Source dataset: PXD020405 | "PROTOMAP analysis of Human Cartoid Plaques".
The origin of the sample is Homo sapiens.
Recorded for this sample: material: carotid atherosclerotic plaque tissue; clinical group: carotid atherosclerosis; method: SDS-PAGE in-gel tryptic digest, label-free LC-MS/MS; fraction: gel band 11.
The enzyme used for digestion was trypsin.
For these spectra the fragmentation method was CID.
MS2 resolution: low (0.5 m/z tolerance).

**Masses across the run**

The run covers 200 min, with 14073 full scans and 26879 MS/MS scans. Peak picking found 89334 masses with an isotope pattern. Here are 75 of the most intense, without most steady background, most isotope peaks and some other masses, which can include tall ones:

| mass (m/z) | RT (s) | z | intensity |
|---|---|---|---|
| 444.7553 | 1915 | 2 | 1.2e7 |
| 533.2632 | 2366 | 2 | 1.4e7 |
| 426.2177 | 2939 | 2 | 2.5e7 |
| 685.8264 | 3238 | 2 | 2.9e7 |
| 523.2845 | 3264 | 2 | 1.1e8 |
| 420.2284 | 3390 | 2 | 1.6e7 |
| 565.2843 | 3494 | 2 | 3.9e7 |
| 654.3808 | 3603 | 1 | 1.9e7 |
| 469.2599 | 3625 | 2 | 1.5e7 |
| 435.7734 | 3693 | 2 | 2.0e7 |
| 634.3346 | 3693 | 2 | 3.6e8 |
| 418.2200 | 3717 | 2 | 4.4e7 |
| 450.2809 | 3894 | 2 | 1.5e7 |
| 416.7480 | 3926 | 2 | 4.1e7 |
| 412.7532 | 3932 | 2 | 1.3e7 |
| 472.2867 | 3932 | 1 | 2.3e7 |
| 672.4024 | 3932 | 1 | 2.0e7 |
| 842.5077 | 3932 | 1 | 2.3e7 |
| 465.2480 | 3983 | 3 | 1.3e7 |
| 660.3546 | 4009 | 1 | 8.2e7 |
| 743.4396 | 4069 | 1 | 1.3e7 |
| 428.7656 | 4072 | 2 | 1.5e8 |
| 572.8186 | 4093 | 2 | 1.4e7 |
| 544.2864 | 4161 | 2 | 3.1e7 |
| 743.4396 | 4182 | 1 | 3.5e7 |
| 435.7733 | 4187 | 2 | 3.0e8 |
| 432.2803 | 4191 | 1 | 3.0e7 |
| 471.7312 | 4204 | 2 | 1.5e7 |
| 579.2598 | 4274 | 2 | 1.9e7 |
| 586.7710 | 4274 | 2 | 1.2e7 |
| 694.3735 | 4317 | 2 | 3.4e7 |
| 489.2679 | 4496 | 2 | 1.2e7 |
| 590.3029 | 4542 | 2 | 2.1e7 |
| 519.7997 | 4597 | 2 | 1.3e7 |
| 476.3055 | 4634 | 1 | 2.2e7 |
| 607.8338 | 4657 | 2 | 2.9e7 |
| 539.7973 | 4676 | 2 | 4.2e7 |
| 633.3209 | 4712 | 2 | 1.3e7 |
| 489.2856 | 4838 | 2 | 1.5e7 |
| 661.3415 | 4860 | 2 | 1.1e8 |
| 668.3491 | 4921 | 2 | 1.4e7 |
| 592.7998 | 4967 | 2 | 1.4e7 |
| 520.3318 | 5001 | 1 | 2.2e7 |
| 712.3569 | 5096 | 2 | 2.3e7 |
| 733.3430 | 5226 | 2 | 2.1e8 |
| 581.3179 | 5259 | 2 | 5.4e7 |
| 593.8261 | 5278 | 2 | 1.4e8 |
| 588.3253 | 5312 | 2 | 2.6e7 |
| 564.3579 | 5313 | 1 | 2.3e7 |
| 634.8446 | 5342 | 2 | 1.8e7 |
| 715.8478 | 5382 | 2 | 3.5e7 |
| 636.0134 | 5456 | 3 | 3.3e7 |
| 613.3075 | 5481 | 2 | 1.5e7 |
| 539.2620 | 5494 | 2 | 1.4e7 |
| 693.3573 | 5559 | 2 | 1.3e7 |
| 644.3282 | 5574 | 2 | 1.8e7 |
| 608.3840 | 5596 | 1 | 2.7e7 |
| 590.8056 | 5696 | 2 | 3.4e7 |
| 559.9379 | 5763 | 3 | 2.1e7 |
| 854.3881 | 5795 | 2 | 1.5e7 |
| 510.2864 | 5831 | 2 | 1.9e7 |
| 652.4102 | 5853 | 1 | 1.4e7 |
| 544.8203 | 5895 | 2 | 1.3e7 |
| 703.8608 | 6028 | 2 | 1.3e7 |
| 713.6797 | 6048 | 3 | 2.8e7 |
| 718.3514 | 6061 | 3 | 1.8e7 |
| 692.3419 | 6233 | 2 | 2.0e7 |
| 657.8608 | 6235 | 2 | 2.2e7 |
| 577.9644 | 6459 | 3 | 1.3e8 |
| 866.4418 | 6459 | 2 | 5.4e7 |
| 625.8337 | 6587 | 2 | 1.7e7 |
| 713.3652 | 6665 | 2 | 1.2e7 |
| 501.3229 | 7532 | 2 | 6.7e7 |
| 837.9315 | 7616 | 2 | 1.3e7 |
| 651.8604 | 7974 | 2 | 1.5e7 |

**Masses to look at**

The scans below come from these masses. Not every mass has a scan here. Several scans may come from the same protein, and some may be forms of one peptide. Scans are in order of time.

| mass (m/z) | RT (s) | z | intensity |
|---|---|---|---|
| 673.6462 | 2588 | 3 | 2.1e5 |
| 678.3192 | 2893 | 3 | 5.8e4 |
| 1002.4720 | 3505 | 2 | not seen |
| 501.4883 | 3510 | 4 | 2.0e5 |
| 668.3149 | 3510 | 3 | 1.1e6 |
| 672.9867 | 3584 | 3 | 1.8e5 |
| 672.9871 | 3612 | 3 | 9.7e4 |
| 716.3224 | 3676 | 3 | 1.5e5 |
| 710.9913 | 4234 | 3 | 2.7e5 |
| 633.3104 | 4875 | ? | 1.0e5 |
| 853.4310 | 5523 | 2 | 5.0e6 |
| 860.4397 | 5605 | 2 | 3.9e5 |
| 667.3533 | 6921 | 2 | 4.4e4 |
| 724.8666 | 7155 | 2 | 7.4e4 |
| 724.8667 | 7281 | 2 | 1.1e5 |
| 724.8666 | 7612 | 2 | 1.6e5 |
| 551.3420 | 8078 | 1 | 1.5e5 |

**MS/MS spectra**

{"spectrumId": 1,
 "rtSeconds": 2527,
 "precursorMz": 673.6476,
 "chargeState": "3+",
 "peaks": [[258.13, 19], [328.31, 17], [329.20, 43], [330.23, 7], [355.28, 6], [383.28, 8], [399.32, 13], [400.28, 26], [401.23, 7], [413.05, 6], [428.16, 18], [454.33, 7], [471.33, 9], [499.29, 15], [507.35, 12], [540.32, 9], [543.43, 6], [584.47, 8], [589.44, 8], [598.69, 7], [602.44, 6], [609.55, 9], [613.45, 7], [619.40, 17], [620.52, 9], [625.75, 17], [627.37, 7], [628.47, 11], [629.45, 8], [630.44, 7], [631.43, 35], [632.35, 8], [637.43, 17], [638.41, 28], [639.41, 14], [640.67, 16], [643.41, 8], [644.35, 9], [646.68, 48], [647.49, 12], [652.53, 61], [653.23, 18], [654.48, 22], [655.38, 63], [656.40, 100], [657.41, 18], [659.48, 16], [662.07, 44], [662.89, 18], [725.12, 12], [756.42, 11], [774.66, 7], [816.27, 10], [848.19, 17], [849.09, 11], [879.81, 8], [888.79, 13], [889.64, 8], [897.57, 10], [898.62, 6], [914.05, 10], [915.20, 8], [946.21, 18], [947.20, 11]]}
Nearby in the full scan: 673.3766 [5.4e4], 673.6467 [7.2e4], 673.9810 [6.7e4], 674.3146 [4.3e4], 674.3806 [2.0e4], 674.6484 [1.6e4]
Sequence: KPVM(+15.99)VIGTC(+57.02)TC(+57.02)HTNC(+57.02)PK [99%]
Labelled peaks: 619.40 (y5) | 756.42 (y6) | 589.44 (y9(2+)) | 725.12 (y12(2+)) | 774.66 (y13(2+)) | 848.19 (y14(2+)) | 897.57 (y15(2+)) | 598.69 (y15(3+)) | 946.21 (y16(2+)) | 454.33 (b4-18) | 656.40 (a6)

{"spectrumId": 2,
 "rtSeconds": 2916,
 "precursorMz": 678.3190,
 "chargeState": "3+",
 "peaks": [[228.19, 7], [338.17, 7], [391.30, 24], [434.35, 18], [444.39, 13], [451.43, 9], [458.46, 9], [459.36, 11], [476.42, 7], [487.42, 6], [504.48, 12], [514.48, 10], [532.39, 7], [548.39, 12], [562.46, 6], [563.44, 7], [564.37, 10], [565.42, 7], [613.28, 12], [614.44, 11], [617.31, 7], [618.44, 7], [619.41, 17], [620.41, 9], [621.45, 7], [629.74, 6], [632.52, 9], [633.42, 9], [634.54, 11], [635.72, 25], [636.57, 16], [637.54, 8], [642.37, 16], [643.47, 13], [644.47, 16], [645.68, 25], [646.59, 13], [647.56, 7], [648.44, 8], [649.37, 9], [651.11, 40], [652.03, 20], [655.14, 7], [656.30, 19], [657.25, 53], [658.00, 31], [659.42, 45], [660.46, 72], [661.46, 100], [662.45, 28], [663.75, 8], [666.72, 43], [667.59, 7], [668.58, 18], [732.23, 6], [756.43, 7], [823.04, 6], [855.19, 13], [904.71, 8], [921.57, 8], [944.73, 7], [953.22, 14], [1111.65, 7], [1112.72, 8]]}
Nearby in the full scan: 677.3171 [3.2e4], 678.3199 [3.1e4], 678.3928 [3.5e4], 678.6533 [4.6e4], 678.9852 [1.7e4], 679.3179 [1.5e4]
Sequence: no confident match

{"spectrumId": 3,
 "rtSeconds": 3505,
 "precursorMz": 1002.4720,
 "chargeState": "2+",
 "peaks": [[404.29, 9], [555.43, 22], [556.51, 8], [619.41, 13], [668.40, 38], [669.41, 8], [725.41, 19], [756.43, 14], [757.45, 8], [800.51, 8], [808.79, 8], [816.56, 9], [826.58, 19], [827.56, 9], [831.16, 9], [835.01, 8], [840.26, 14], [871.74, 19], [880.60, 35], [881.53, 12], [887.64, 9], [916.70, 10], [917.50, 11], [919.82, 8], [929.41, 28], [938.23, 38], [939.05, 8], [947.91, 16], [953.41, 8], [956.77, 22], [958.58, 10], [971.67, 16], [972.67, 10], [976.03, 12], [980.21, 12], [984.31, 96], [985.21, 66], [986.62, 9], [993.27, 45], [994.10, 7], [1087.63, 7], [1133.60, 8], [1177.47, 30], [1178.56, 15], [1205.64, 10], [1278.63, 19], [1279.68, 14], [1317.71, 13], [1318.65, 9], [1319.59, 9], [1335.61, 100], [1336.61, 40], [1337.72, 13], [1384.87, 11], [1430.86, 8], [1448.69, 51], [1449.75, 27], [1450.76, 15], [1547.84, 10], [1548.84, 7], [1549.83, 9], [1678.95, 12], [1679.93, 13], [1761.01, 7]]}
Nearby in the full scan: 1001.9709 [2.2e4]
Sequence: KPVMVIGTC(+57.02)TC(+57.02)HTNC(+57.02)PK at M+1 [99%]
Labelled peaks: 404.29 (y3) | 619.41 (y5) | 756.43 (y6) | 1177.47 (y9) | 1278.63 (y10) | 1335.61 (y11) | 1448.69 (y12) | 1547.84 (y13) | 938.23 (y16(2+)) | 555.43 (b5) | 725.41 (b7) | 826.58 (b8) | 986.62 (b9) | 1087.63 (b10) | 1384.87 (b12) | 800.51 (b14(2+)) | 1430.86 (y12-18) | 1761.01 (y15-17) | 958.58 (a9) | 668.40 (b6 or y11(2+)) | 880.60 (b15(2+) or y15-18(2+)) | 993.27 (prec-18(2+)) | 556.51 (b5 iso1) | 757.45 (y6 iso1) | 827.56 (b8 iso1) | 1178.56 (y9 iso1) | 1279.68 (y10 iso1) | 1336.61 (y11 iso1) | 1449.75 (y12 iso1) | 1548.84 (y13 iso1)

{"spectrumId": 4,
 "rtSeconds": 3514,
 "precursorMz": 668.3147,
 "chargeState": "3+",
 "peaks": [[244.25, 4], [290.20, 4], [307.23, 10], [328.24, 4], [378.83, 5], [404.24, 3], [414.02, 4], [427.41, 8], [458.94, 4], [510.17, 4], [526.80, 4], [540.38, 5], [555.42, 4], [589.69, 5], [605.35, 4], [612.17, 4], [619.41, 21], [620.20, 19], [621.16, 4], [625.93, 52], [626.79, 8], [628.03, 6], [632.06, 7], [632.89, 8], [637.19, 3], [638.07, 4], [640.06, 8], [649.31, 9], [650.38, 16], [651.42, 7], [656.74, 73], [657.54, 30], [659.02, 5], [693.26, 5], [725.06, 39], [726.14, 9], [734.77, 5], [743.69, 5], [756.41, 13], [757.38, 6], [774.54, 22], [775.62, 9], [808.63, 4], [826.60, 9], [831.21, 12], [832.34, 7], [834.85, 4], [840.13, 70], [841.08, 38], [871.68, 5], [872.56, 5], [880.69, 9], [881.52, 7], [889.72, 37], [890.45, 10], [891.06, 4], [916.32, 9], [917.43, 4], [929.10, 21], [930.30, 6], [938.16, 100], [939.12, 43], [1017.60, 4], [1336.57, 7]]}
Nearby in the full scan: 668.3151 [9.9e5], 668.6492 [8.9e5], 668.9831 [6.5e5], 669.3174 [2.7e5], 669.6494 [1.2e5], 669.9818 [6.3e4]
Compared with scan 1, the neutral mass is about 16.00 Da lighter. Shared peaks include scan 1's y5, y6, y12(2+) and y13(2+). Shifted by that mass, divided by the ion's charge: scan 1's y14(2+) to 840.13, y15(2+) to 889.72, y16(2+) to 938.16.
Sequence: KPVMVIGTC(+57.02)TC(+57.02)HTNC(+57.02)PK [99%]
Labelled peaks: 244.25 (y2) | 404.24 (y3) | 619.41 (y5) | 756.41 (y6) | 378.83 (y6(2+)) | 916.32 (y7) | 458.94 (y7(2+)) | 1017.60 (y8) | 640.06 (y10(2+)) | 725.06 (y12(2+)) | 774.54 (y13(2+)) | 840.13 (y14(2+)) | 889.72 (y15(2+)) | 938.16 (y16(2+)) | 625.93 (y16(3+)) | 555.42 (b5) | 826.60 (b8) | 414.02 (b8(2+)) | 743.69 (b13(2+)) | 831.21 (y14-18(2+)) | 307.23 (b3-18) | 650.38 (b6-18) | 808.63 (b8-18) | 880.69 (b15(2+) or y15-18(2+)) | 929.10 (b16(2+) or y16-18(2+)) | 757.38 (y6 iso1) | 917.43 (y7 iso1)

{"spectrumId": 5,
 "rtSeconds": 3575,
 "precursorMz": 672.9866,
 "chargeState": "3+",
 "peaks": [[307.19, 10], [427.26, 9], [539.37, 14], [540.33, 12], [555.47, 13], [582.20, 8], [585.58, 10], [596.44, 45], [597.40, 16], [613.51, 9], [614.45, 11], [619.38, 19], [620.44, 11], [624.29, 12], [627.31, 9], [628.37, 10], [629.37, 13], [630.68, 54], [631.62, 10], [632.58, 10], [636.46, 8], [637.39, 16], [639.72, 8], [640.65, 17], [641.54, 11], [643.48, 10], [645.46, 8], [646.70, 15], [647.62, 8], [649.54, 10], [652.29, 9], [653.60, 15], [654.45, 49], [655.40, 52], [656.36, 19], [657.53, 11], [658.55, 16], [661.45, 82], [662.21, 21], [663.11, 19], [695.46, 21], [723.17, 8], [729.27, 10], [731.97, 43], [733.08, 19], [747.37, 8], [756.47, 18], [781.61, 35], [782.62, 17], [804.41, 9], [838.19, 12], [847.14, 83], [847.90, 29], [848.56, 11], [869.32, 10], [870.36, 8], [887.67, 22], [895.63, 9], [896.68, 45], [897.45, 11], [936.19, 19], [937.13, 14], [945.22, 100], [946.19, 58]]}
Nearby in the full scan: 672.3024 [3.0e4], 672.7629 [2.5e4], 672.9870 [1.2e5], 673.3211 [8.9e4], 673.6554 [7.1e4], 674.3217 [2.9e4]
Against scan 4, the neutral mass is about 14.02 Da heavier. The peaks in common include scan 4's b5, y5 and y6. Shifted by that mass, divided by the ion's charge: that scan's y10(2+) to 646.70, y12(2+) to 731.97, y13(2+) to 781.61, y14(2+) to 847.14, y15(2+) to 896.68.
Sequence: KPVMVIGTC(+71.04)TC(+57.02)HTNC(+57.02)PK [70%]
Labelled peaks: 619.38 (y5) | 756.47 (y6) | 596.44 (y9(2+)) | 646.70 (y10(2+)) | 731.97 (y12(2+)) | 781.61 (y13(2+)) | 847.14 (y14(2+)) | 896.68 (y15(2+)) | 945.22 (y16(2+)) | 630.68 (y16(3+)) | 555.47 (b5) | 307.19 (b3-18) | 887.67 (b15(2+) or y15-18(2+)) | 936.19 (b16(2+) or y16-18(2+))

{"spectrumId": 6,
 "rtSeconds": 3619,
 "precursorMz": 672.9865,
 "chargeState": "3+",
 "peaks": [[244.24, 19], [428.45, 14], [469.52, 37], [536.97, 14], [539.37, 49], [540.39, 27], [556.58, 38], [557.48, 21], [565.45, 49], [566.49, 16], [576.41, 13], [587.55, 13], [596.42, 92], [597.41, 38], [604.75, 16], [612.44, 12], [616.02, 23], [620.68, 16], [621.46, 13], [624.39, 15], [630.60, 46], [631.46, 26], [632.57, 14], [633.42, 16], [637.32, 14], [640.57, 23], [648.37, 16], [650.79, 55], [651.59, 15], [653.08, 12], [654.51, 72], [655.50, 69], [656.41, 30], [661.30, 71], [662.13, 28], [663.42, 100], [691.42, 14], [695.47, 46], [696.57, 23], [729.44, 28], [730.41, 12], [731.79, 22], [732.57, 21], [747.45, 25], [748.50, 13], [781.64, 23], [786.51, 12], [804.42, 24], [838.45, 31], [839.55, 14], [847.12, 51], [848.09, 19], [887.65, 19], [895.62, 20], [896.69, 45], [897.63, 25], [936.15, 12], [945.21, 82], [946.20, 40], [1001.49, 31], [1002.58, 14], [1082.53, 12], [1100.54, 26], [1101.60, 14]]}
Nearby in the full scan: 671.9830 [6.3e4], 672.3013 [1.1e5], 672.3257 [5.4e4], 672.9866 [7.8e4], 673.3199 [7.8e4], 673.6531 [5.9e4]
Relative to scan 4, the neutral mass is about 14.02 Da heavier. Recurring here: that scan's y2. Moved by the same mass, divided by the ion's charge: scan 4's y5 to 633.42, y12(2+) to 731.79, y13(2+) to 781.64, y14(2+) to 847.12, y15(2+) to 896.69.
Sequence: KPVMVIGTC(+57.02)TC(+57.02)HTNC(+71.04)PK [70%]
Labelled peaks: 244.24 (y2) | 633.42 (y5) | 596.42 (y9(2+)) | 731.79 (y12(2+)) | 781.64 (y13(2+)) | 847.12 (y14(2+)) | 896.69 (y15(2+)) | 945.21 (y16(2+)) | 630.60 (y16(3+)) | 624.39 (b11(2+) or b16(3+)) | 887.65 (b15(2+) or y15-18(2+)) | 936.15 (b16(2+) or y16-18(2+))

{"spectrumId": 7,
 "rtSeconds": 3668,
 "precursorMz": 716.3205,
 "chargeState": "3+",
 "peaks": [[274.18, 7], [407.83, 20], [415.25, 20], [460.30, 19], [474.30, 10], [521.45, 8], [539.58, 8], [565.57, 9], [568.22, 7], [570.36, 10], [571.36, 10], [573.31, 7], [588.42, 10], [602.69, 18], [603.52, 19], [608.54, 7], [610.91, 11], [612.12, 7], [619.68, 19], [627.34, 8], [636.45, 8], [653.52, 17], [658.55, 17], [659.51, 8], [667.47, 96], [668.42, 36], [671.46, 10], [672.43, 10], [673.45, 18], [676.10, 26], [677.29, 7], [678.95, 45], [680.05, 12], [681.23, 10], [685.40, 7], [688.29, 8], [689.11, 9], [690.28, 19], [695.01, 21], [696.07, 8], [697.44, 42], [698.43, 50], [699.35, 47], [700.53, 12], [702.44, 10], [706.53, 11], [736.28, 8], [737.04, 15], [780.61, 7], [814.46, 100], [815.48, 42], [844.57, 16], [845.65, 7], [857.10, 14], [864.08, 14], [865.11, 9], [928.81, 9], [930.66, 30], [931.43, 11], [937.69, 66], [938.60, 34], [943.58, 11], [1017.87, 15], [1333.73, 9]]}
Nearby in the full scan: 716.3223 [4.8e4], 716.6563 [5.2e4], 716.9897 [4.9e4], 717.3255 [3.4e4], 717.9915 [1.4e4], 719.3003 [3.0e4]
Sequence: LC(+57.02)M(+15.99)VRPC(+71.04)EQEPEQPTDK [75%]
Labelled peaks: 460.30 (y4) | 588.42 (y5) | 814.46 (y7) | 407.83 (y7(2+)) | 688.29 (y11(2+)) | 736.28 (y12(2+)) | 864.08 (y14(2+)) | 937.69 (y15(2+)) | 1017.87 (y16(2+)) | 274.18 (b2) | 474.30 (b7(2+)) | 602.69 (b9(2+)) | 1333.73 (b10) | 667.47 (b10(2+)) | 780.61 (b12(2+)) | 844.57 (b13(2+)) | 658.55 (b10-18(2+) or b5-18) | 678.95 (y16(3+) or y11-18(2+)) | 943.58 (b15(2+) or y8) | 815.48 (y7 iso1)

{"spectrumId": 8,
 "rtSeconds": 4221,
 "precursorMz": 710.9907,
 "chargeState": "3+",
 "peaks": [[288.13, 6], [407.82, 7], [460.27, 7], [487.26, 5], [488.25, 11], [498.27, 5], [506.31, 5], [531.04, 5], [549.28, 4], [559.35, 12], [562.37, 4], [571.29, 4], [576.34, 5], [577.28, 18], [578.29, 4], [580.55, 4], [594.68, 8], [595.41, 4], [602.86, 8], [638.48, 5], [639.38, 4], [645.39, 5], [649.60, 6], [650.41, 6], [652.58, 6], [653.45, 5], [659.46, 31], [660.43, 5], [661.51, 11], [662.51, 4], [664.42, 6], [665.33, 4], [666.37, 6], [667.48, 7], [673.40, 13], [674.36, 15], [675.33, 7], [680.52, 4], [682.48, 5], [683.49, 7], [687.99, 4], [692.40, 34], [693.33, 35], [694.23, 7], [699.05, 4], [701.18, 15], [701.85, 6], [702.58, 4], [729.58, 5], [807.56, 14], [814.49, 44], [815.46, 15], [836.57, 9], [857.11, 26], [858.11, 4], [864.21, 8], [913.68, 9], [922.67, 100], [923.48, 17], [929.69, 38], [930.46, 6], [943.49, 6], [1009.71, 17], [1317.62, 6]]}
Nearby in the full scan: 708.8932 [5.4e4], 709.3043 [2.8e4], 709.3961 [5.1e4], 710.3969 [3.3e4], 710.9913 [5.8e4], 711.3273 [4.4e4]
Sequence: LC(+71.04)MVRPC(+57.02)EQEPEQPTDK [90%]
Labelled peaks: 460.27 (y4) | 814.49 (y7) | 407.82 (y7(2+)) | 943.49 (y8) | 729.58 (y12(2+)) | 807.56 (y13(2+)) | 857.11 (y14(2+)) | 922.67 (y15(2+)) | 1009.71 (y16(2+)) | 673.40 (y16(3+)) | 288.13 (b2) | 674.36 (b5) | 531.04 (b8(2+)) | 594.68 (b9(2+)) | 1317.62 (b10) | 659.46 (b10(2+)) | 836.57 (b13(2+)) | 571.29 (y5-17) | 675.33 (b5 iso1) | 815.46 (y7 iso1)

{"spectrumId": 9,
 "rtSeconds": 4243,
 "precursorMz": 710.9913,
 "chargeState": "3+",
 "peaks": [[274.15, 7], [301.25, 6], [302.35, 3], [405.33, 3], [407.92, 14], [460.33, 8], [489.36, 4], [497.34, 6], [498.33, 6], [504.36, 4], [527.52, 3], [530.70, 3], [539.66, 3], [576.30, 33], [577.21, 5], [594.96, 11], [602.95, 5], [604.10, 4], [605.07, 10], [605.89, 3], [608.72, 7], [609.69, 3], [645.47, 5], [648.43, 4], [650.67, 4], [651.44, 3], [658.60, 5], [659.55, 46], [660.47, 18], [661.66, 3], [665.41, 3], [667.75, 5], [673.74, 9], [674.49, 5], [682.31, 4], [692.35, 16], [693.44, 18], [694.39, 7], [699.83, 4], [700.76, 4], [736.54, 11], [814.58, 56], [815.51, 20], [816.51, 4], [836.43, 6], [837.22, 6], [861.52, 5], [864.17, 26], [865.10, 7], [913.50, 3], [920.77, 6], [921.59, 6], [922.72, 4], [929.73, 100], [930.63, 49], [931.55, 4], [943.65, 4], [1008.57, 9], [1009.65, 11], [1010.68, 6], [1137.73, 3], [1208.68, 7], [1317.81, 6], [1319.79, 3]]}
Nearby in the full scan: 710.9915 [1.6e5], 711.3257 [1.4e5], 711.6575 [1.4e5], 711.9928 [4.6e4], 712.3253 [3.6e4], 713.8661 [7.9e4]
Same precursor as scan 8 and at about the same time. A modification may sit on another residue here, which would move the fragments between the two sites. Recurring here: scan 8's b10, b10(2+), b13(2+), y4, y7(2+), y8, y16(2+) and y16(3+).
Sequence: LC(+57.02)MVRPC(+71.04)EQEPEQPTDK [70%]
Labelled peaks: 460.33 (y4) | 407.92 (y7(2+)) | 943.65 (y8) | 736.54 (y12(2+)) | 864.17 (y14(2+)) | 576.30 (y14(3+)) | 929.73 (y15(2+)) | 1009.65 (y16(2+)) | 673.74 (y16(3+)) | 274.15 (b2) | 405.33 (b3) | 504.36 (b4) | 594.96 (b9(2+)) | 1317.81 (b10) | 659.55 (b10(2+)) | 836.43 (b13(2+)) | 913.50 (b7-18) | 814.58 (y7 or y13(2+))

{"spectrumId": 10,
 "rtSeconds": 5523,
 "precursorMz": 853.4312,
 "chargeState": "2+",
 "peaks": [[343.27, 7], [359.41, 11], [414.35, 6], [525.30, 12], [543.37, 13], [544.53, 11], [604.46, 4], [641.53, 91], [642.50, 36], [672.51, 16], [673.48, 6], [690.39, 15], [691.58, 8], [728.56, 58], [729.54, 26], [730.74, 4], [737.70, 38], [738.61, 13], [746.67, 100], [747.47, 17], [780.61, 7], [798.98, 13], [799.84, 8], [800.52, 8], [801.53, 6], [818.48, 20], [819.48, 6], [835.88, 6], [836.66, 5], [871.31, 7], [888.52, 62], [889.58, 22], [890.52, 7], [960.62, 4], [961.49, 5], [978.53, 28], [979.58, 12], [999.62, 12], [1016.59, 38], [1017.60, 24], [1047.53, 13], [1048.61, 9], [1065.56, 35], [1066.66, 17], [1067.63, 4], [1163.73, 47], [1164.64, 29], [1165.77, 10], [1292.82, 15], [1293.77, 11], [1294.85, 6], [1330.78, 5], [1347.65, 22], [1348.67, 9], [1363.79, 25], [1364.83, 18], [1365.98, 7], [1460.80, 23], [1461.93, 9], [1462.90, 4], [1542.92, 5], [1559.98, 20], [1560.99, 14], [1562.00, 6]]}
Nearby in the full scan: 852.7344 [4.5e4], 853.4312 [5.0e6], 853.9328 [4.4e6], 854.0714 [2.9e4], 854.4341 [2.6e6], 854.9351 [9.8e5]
Sequence: TIQAEFQC(+57.02)SPGQIVK [99%]
Labelled peaks: 359.41 (y3) | 641.53 (y6) | 728.56 (y7) | 888.52 (y8) | 1016.59 (y9) | 1163.73 (y10) | 1292.82 (y11) | 1363.79 (y12) | 746.67 (y13(2+)) | 343.27 (b3) | 414.35 (b4) | 543.37 (b5) | 690.39 (b6) | 818.48 (b7) | 978.53 (b8) | 1065.56 (b9) | 1347.65 (b12) | 1460.80 (b13) | 1559.98 (b14) | 999.62 (y9-17) | 737.70 (y13-18(2+)) | 525.30 (b5-18) | 672.51 (b6-18) | 800.52 (b7-18) | 960.62 (b8-18) | 961.49 (b8-17) | 1047.53 (b9-18) | 1330.78 (b12-17) | 1542.92 (b14-17) | 642.50 (y6 iso1) | 691.58 (b6 iso1) | 729.54 (y7 iso1) | 819.48 (b7 iso1) | 889.58 (y8 iso1) | 979.58 (b8 iso1) | 1017.60 (y9 iso1) | 1048.61 (b9-18 iso1) | 1066.66 (b9 iso1) | 1164.64 (y10 iso1) | 1293.77 (y11 iso1) | 1348.67 (b12 iso1) | 1364.83 (y12 iso1) | 1461.93 (b13 iso1) | 1560.99 (b14 iso1)

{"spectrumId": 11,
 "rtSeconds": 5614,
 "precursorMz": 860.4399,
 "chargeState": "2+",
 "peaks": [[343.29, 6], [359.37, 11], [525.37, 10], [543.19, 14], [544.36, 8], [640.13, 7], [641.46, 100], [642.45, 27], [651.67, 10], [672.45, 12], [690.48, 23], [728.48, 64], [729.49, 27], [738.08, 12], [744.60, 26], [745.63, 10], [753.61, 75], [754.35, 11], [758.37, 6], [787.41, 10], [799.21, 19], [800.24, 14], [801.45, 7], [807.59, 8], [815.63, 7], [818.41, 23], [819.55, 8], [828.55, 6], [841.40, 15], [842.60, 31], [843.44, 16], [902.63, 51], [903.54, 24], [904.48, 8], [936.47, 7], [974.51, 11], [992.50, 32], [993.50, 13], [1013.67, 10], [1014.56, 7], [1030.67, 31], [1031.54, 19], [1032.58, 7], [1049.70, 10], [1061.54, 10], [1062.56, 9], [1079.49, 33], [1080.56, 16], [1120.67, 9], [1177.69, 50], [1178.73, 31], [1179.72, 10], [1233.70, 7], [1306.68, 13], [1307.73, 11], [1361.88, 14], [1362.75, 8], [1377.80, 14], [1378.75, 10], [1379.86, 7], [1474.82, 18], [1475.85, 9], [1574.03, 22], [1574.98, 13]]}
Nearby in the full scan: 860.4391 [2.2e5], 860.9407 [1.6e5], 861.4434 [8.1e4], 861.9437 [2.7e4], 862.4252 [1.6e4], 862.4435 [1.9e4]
Against scan 10, the neutral mass is about 14.02 Da heavier. The peaks in common include scan 10's b3, b5, b6, b7, y3, y6 and y7. Moved by the same mass: scan 10's b8 to 992.50, b9 to 1079.49, b12 to 1361.88, b13 to 1474.82, b14 to 1574.03.
Sequence: TIQAEFQC(+71.04)SPGQIVK [90%]
Labelled peaks: 359.37 (y3) | 641.46 (y6) | 728.48 (y7) | 902.63 (y8) | 1030.67 (y9) | 1177.69 (y10) | 1306.68 (y11) | 1377.80 (y12) | 753.61 (y13(2+)) | 343.29 (b3) | 543.19 (b5) | 690.48 (b6) | 818.41 (b7) | 992.50 (b8) | 1079.49 (b9) | 1233.70 (b11) | 1361.88 (b12) | 1474.82 (b13) | 1574.03 (b14) | 1013.67 (y9-17) | 525.37 (b5-18) | 672.45 (b6-18) | 974.51 (b8-18) | 1061.54 (b9-18) | 642.45 (y6 iso1) | 729.49 (y7 iso1) | 819.55 (b7 iso1) | 903.54 (y8 iso1) | 993.50 (b8 iso1) | 1014.56 (y9-17 iso1) | 1031.54 (y9 iso1) | 1080.56 (b9 iso1) | 1178.73 (y10 iso1) | 1307.73 (y11 iso1) | 1362.75 (b12 iso1) | 1378.75 (y12 iso1) | 1475.85 (b13 iso1) | 1574.98 (b14 iso1)

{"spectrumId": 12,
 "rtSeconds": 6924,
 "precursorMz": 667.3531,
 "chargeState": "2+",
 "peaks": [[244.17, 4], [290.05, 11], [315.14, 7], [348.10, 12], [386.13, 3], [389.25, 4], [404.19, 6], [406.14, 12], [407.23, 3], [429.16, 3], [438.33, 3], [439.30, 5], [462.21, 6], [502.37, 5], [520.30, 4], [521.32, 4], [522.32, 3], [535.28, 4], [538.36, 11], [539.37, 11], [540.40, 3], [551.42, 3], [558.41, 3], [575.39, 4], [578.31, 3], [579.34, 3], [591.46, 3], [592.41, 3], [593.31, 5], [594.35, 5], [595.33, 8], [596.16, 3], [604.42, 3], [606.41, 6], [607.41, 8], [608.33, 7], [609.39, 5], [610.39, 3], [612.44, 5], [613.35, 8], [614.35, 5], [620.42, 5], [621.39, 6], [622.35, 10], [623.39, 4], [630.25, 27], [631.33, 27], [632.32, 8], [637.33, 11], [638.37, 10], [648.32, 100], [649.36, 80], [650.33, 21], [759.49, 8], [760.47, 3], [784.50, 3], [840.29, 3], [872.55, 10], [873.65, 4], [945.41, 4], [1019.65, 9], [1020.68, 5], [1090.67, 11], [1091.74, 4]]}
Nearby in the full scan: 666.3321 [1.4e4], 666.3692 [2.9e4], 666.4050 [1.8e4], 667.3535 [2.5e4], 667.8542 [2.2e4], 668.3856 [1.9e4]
Sequence: NEAFLQELELK [90%]
Labelled peaks: 389.25 (y3) | 502.37 (y4) | 631.33 (y5) | 759.49 (y6) | 872.55 (y7) | 1019.65 (y8) | 1090.67 (y9) | 244.17 (b2) | 315.14 (b3) | 462.21 (b4) | 575.39 (b5) | 613.35 (y5-18) | 632.32 (y5 iso1) | 760.47 (y6 iso1) | 873.65 (y7 iso1) | 1020.68 (y8 iso1) | 1091.74 (y9 iso1)

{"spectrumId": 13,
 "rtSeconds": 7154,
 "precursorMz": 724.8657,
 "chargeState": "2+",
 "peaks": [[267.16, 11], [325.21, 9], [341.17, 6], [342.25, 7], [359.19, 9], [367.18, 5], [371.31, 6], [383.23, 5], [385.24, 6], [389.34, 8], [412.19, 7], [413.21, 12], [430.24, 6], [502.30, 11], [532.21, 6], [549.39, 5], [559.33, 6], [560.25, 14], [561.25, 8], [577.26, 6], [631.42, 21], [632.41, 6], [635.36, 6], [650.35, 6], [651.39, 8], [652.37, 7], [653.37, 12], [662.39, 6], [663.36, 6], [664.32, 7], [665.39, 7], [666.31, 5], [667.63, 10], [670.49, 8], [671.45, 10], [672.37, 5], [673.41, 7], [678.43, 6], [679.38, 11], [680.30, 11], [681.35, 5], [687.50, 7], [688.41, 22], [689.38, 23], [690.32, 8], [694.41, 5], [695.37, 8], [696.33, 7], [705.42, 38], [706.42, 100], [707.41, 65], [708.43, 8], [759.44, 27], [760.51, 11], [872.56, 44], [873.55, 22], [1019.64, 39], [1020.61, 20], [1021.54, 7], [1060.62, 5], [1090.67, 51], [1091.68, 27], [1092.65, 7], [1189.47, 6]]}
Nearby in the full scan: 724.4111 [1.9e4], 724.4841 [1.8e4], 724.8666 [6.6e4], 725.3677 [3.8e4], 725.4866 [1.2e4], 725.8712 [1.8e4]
Against scan 12, the neutral mass is about 115.03 Da heavier. The peaks in common include scan 12's y3, y4, y5, y6, y7, y8 and y9. Moved by the same mass: scan 12's b2 to 359.19 (b3 here), b3 to 430.24 (b4 here), b4 to 577.26 (b5 here).
Sequence: NN(+0.98)EAFLQELELK [85%]; alternatively N(+0.98)NEAFLQELELK [10%]
These differ only in where the modification sits.
Labelled peaks for the leading candidate: 389.34 (y3) | 502.30 (y4) | 631.42 (y5) | 759.44 (y6) | 872.56 (y7) | 1019.64 (y8) | 1090.67 (y9) | 359.19 (b3) | 430.24 (b4) | 577.26 (b5) | 1060.62 (b9) | 1189.47 (b10) | 341.17 (b3-18) | 342.25 (b3-17) | 412.19 (b4-18) | 413.21 (b4-17) | 559.33 (b5-18) | 560.25 (b5-17) | 673.41 (b6-17) | 549.39 (a5) | 662.39 (a6) | 632.41 (y5 iso1) | 760.51 (y6 iso1) | 873.55 (y7 iso1) | 1020.61 (y8 iso1) | 1091.68 (y9 iso1)

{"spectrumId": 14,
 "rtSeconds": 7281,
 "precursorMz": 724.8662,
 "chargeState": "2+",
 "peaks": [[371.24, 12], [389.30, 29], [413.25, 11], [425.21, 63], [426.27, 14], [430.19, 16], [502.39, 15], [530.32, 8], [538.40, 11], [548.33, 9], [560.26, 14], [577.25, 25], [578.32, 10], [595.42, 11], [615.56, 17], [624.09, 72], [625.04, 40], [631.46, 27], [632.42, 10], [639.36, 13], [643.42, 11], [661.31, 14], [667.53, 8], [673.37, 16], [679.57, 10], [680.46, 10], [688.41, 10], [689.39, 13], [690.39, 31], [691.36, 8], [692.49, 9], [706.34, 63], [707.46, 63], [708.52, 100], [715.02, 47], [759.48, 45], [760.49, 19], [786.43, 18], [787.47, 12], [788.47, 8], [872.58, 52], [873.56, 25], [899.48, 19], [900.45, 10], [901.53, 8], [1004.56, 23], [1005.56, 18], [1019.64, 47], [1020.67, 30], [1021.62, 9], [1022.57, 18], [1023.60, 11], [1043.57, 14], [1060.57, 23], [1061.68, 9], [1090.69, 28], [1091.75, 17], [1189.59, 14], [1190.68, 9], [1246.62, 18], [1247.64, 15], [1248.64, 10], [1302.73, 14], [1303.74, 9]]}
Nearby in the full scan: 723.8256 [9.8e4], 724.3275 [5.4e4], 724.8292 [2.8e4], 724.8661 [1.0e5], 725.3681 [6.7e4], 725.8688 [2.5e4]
Same precursor as scan 13, but 2 min later. Shared peaks include that scan's b10, y3, y4, y5, y6, y7, y8 and y9.
Sequence: NN(+0.98)EAFLQELELK [80%]; alternatively N(+0.98)NEAFLQELELK [15%]
These differ only in where the modification sits.
Labelled peaks for the leading candidate: 389.30 (y3) | 502.39 (y4) | 631.46 (y5) | 759.48 (y6) | 872.58 (y7) | 1019.64 (y8) | 1090.69 (y9) | 430.19 (b4) | 577.25 (b5) | 690.39 (b6) | 1060.57 (b9) | 1189.59 (b10) | 1302.73 (b11) | 413.25 (b4-17) | 560.26 (b5-17) | 673.37 (b6-17) | 1043.57 (b9-17) | 578.32 (b5 iso1) | 632.42 (y5 iso1) | 691.36 (b6 iso1) | 760.49 (y6 iso1) | 873.56 (y7 iso1) | 1020.67 (y8 iso1) | 1061.68 (b9 iso1) | 1091.75 (y9 iso1) | 1190.68 (b10 iso1) | 1303.74 (b11 iso1)

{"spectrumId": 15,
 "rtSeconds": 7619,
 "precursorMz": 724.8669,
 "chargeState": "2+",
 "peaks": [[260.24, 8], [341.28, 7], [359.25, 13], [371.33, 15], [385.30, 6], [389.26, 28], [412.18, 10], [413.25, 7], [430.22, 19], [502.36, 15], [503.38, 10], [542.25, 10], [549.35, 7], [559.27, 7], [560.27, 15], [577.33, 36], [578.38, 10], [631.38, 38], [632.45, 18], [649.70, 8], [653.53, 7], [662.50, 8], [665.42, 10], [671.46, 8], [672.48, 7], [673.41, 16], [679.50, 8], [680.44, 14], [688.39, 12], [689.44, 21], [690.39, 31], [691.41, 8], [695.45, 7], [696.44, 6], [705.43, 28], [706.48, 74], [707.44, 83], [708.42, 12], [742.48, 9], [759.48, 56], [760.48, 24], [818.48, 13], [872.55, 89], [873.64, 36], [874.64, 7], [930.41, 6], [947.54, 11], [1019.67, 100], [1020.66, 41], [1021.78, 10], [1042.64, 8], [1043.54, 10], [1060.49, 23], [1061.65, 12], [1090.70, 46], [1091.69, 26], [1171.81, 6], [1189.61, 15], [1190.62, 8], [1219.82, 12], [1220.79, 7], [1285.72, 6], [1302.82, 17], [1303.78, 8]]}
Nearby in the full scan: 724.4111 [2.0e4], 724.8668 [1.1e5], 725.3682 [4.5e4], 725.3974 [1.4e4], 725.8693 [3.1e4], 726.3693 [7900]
Same precursor as scan 13, but 8 min later. Shared peaks include that scan's b10, y3, y4, y5, y6, y7, y8 and y9.
Sequence: NN(+0.98)EAFLQELELK [70%]; alternatively N(+0.98)NEAFLQELELK [30%]
These differ only in where the modification sits.
Labelled peaks for the leading candidate: 260.24 (y2) | 389.26 (y3) | 502.36 (y4) | 631.38 (y5) | 759.48 (y6) | 872.55 (y7) | 1019.67 (y8) | 1090.70 (y9) | 1219.82 (y10) | 359.25 (b3) | 430.22 (b4) | 577.33 (b5) | 690.39 (b6) | 818.48 (b7) | 947.54 (b8) | 1060.49 (b9) | 1189.61 (b10) | 1302.82 (b11) | 742.48 (y6-17) | 341.28 (b3-18) | 412.18 (b4-18) | 559.27 (b5-18) | 560.27 (b5-17) | 673.41 (b6-17) | 930.41 (b8-17) | 1042.64 (b9-18) | 1043.54 (b9-17) | 1285.72 (b11-17) | 549.35 (a5) | 371.33 (y3-18 or y6-18(2+)) | 578.38 (b5 iso1) | 632.45 (y5 iso1) | 691.41 (b6 iso1) | 760.48 (y6 iso1) | 873.64 (y7 iso1) | 1020.66 (y8 iso1) | 1061.65 (b9 iso1) | 1091.69 (y9 iso1) | 1190.62 (b10 iso1) | 1220.79 (y10 iso1) | 1303.78 (b11 iso1)

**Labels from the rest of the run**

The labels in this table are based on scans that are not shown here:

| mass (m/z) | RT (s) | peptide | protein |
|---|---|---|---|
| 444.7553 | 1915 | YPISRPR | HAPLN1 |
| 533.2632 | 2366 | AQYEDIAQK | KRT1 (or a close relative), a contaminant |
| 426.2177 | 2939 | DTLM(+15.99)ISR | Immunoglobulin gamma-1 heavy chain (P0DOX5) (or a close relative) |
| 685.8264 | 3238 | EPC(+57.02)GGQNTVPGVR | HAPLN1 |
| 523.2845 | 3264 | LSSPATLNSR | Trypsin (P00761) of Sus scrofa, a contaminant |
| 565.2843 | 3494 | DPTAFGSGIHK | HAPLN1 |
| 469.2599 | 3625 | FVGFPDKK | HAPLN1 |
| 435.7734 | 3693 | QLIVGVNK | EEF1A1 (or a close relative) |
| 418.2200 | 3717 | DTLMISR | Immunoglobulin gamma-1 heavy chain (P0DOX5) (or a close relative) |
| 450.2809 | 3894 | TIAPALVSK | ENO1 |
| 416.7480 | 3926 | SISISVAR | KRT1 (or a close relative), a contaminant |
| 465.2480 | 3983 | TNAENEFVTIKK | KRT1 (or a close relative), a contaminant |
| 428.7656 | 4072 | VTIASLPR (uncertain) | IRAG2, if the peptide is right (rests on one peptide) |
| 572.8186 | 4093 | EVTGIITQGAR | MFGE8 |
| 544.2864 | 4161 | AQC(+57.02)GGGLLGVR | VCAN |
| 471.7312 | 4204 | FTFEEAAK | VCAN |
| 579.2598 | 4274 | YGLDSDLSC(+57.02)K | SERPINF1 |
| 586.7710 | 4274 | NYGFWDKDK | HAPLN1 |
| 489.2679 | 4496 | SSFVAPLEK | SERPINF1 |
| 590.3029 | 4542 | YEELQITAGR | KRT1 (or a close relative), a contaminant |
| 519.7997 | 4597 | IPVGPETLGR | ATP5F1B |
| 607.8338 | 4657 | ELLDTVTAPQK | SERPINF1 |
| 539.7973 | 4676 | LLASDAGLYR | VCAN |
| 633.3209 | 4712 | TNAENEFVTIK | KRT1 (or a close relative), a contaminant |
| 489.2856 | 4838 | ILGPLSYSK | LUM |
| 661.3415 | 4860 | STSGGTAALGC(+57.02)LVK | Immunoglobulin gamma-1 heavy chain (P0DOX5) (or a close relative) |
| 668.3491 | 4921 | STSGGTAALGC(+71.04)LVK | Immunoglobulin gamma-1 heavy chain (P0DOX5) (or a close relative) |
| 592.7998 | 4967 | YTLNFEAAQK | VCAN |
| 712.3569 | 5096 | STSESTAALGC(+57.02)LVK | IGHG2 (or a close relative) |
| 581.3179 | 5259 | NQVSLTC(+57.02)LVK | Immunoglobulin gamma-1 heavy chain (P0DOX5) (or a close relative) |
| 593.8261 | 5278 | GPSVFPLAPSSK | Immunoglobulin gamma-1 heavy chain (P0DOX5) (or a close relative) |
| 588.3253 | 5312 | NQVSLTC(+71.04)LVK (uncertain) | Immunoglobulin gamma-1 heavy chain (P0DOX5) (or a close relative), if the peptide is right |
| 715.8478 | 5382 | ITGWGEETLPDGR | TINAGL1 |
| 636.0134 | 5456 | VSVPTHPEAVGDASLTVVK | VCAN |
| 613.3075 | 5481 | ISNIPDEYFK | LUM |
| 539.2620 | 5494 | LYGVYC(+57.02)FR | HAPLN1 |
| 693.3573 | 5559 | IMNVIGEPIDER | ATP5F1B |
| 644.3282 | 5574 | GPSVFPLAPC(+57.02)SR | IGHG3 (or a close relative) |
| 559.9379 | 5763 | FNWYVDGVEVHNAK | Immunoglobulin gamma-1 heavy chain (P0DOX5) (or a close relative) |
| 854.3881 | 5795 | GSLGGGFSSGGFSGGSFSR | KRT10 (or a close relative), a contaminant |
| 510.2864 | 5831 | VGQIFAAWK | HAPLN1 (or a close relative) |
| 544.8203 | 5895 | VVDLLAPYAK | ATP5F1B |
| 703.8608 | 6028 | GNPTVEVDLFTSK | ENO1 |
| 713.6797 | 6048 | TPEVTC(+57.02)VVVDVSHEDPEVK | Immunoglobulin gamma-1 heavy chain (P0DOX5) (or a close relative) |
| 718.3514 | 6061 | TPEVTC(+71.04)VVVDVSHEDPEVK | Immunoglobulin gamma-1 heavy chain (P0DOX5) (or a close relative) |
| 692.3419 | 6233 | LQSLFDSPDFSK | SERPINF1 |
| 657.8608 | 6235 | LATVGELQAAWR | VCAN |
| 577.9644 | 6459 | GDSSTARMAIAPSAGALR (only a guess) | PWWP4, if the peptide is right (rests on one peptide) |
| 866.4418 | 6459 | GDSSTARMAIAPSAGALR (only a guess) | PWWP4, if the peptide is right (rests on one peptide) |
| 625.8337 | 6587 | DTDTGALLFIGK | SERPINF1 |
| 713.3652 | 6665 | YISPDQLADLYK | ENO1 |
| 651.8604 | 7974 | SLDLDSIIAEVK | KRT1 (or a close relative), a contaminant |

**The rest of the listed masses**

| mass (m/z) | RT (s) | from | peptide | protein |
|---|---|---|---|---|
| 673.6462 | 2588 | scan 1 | KPVM(+15.99)VIGTC(+57.02)TC(+57.02)HTNC(+57.02)PK | CCN3 |
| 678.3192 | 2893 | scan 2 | unknown | - |
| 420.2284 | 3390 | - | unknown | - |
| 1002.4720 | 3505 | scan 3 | KPVMVIGTC(+57.02)TC(+57.02)HTNC(+57.02)PK at M+1 | CCN3 |
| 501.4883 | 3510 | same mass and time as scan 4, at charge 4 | KPVMVIGTC(+57.02)TC(+57.02)HTNC(+57.02)PK | CCN3 |
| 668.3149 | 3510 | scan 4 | KPVMVIGTC(+57.02)TC(+57.02)HTNC(+57.02)PK | CCN3 |
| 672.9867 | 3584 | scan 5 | KPVMVIGTC(+71.04)TC(+57.02)HTNC(+57.02)PK (uncertain) | CCN3, if the peptide is right |
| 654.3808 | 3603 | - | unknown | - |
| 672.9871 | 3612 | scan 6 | KPVMVIGTC(+57.02)TC(+57.02)HTNC(+71.04)PK (uncertain) | CCN3, if the peptide is right |
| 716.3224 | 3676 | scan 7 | LC(+57.02)M(+15.99)VRPC(+71.04)EQEPEQPTDK (uncertain) | CCN3, if the peptide is right |
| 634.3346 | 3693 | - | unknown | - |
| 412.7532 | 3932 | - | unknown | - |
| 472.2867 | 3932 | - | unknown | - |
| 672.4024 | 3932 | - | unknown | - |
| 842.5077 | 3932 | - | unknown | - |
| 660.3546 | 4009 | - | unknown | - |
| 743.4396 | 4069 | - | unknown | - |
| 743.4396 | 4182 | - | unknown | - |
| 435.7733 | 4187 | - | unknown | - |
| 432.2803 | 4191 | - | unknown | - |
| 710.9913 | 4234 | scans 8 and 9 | LC(+71.04)MVRPC(+57.02)EQEPEQPTDK | CCN3 |
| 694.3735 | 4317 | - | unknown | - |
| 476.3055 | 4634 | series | likely a PEG-type polymer or detergent, in a series with steps of C2H4O | - |
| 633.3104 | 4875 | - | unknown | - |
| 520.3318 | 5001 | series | likely a PEG-type polymer or detergent, in a series with steps of C2H4O | - |
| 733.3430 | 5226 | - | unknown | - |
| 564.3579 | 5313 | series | likely a PEG-type polymer or detergent, in a series with steps of C2H4O | - |
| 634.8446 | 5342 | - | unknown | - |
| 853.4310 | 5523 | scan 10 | TIQAEFQC(+57.02)SPGQIVK | CCN3 |
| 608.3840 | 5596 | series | likely a PEG-type polymer or detergent, in a series with steps of C2H4O | - |
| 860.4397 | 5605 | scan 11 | TIQAEFQC(+71.04)SPGQIVK | CCN3 |
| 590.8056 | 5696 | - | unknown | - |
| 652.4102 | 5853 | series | likely a PEG-type polymer or detergent, in a series with steps of C2H4O | - |
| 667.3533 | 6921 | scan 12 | NEAFLQELELK | CCN3 |
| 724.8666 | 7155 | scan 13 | NN(+0.98)EAFLQELELK (site uncertain) | CCN3 |
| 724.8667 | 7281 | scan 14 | NN(+0.98)EAFLQELELK (site uncertain) | CCN3 |
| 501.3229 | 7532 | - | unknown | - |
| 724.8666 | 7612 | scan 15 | NN(+0.98)EAFLQELELK (site uncertain) | CCN3 |
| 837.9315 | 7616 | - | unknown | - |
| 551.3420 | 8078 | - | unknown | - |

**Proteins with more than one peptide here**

- Scans 1, 3, 4, 8, 10, 11, 12, 13, 14 and 15: 5 peptides of CCN family member 3 (CCN3, P48745). These scans cover residues 243-259 and 308-351 of its 357 residues. Scans 5, 6, 7 and 9 may belong here too.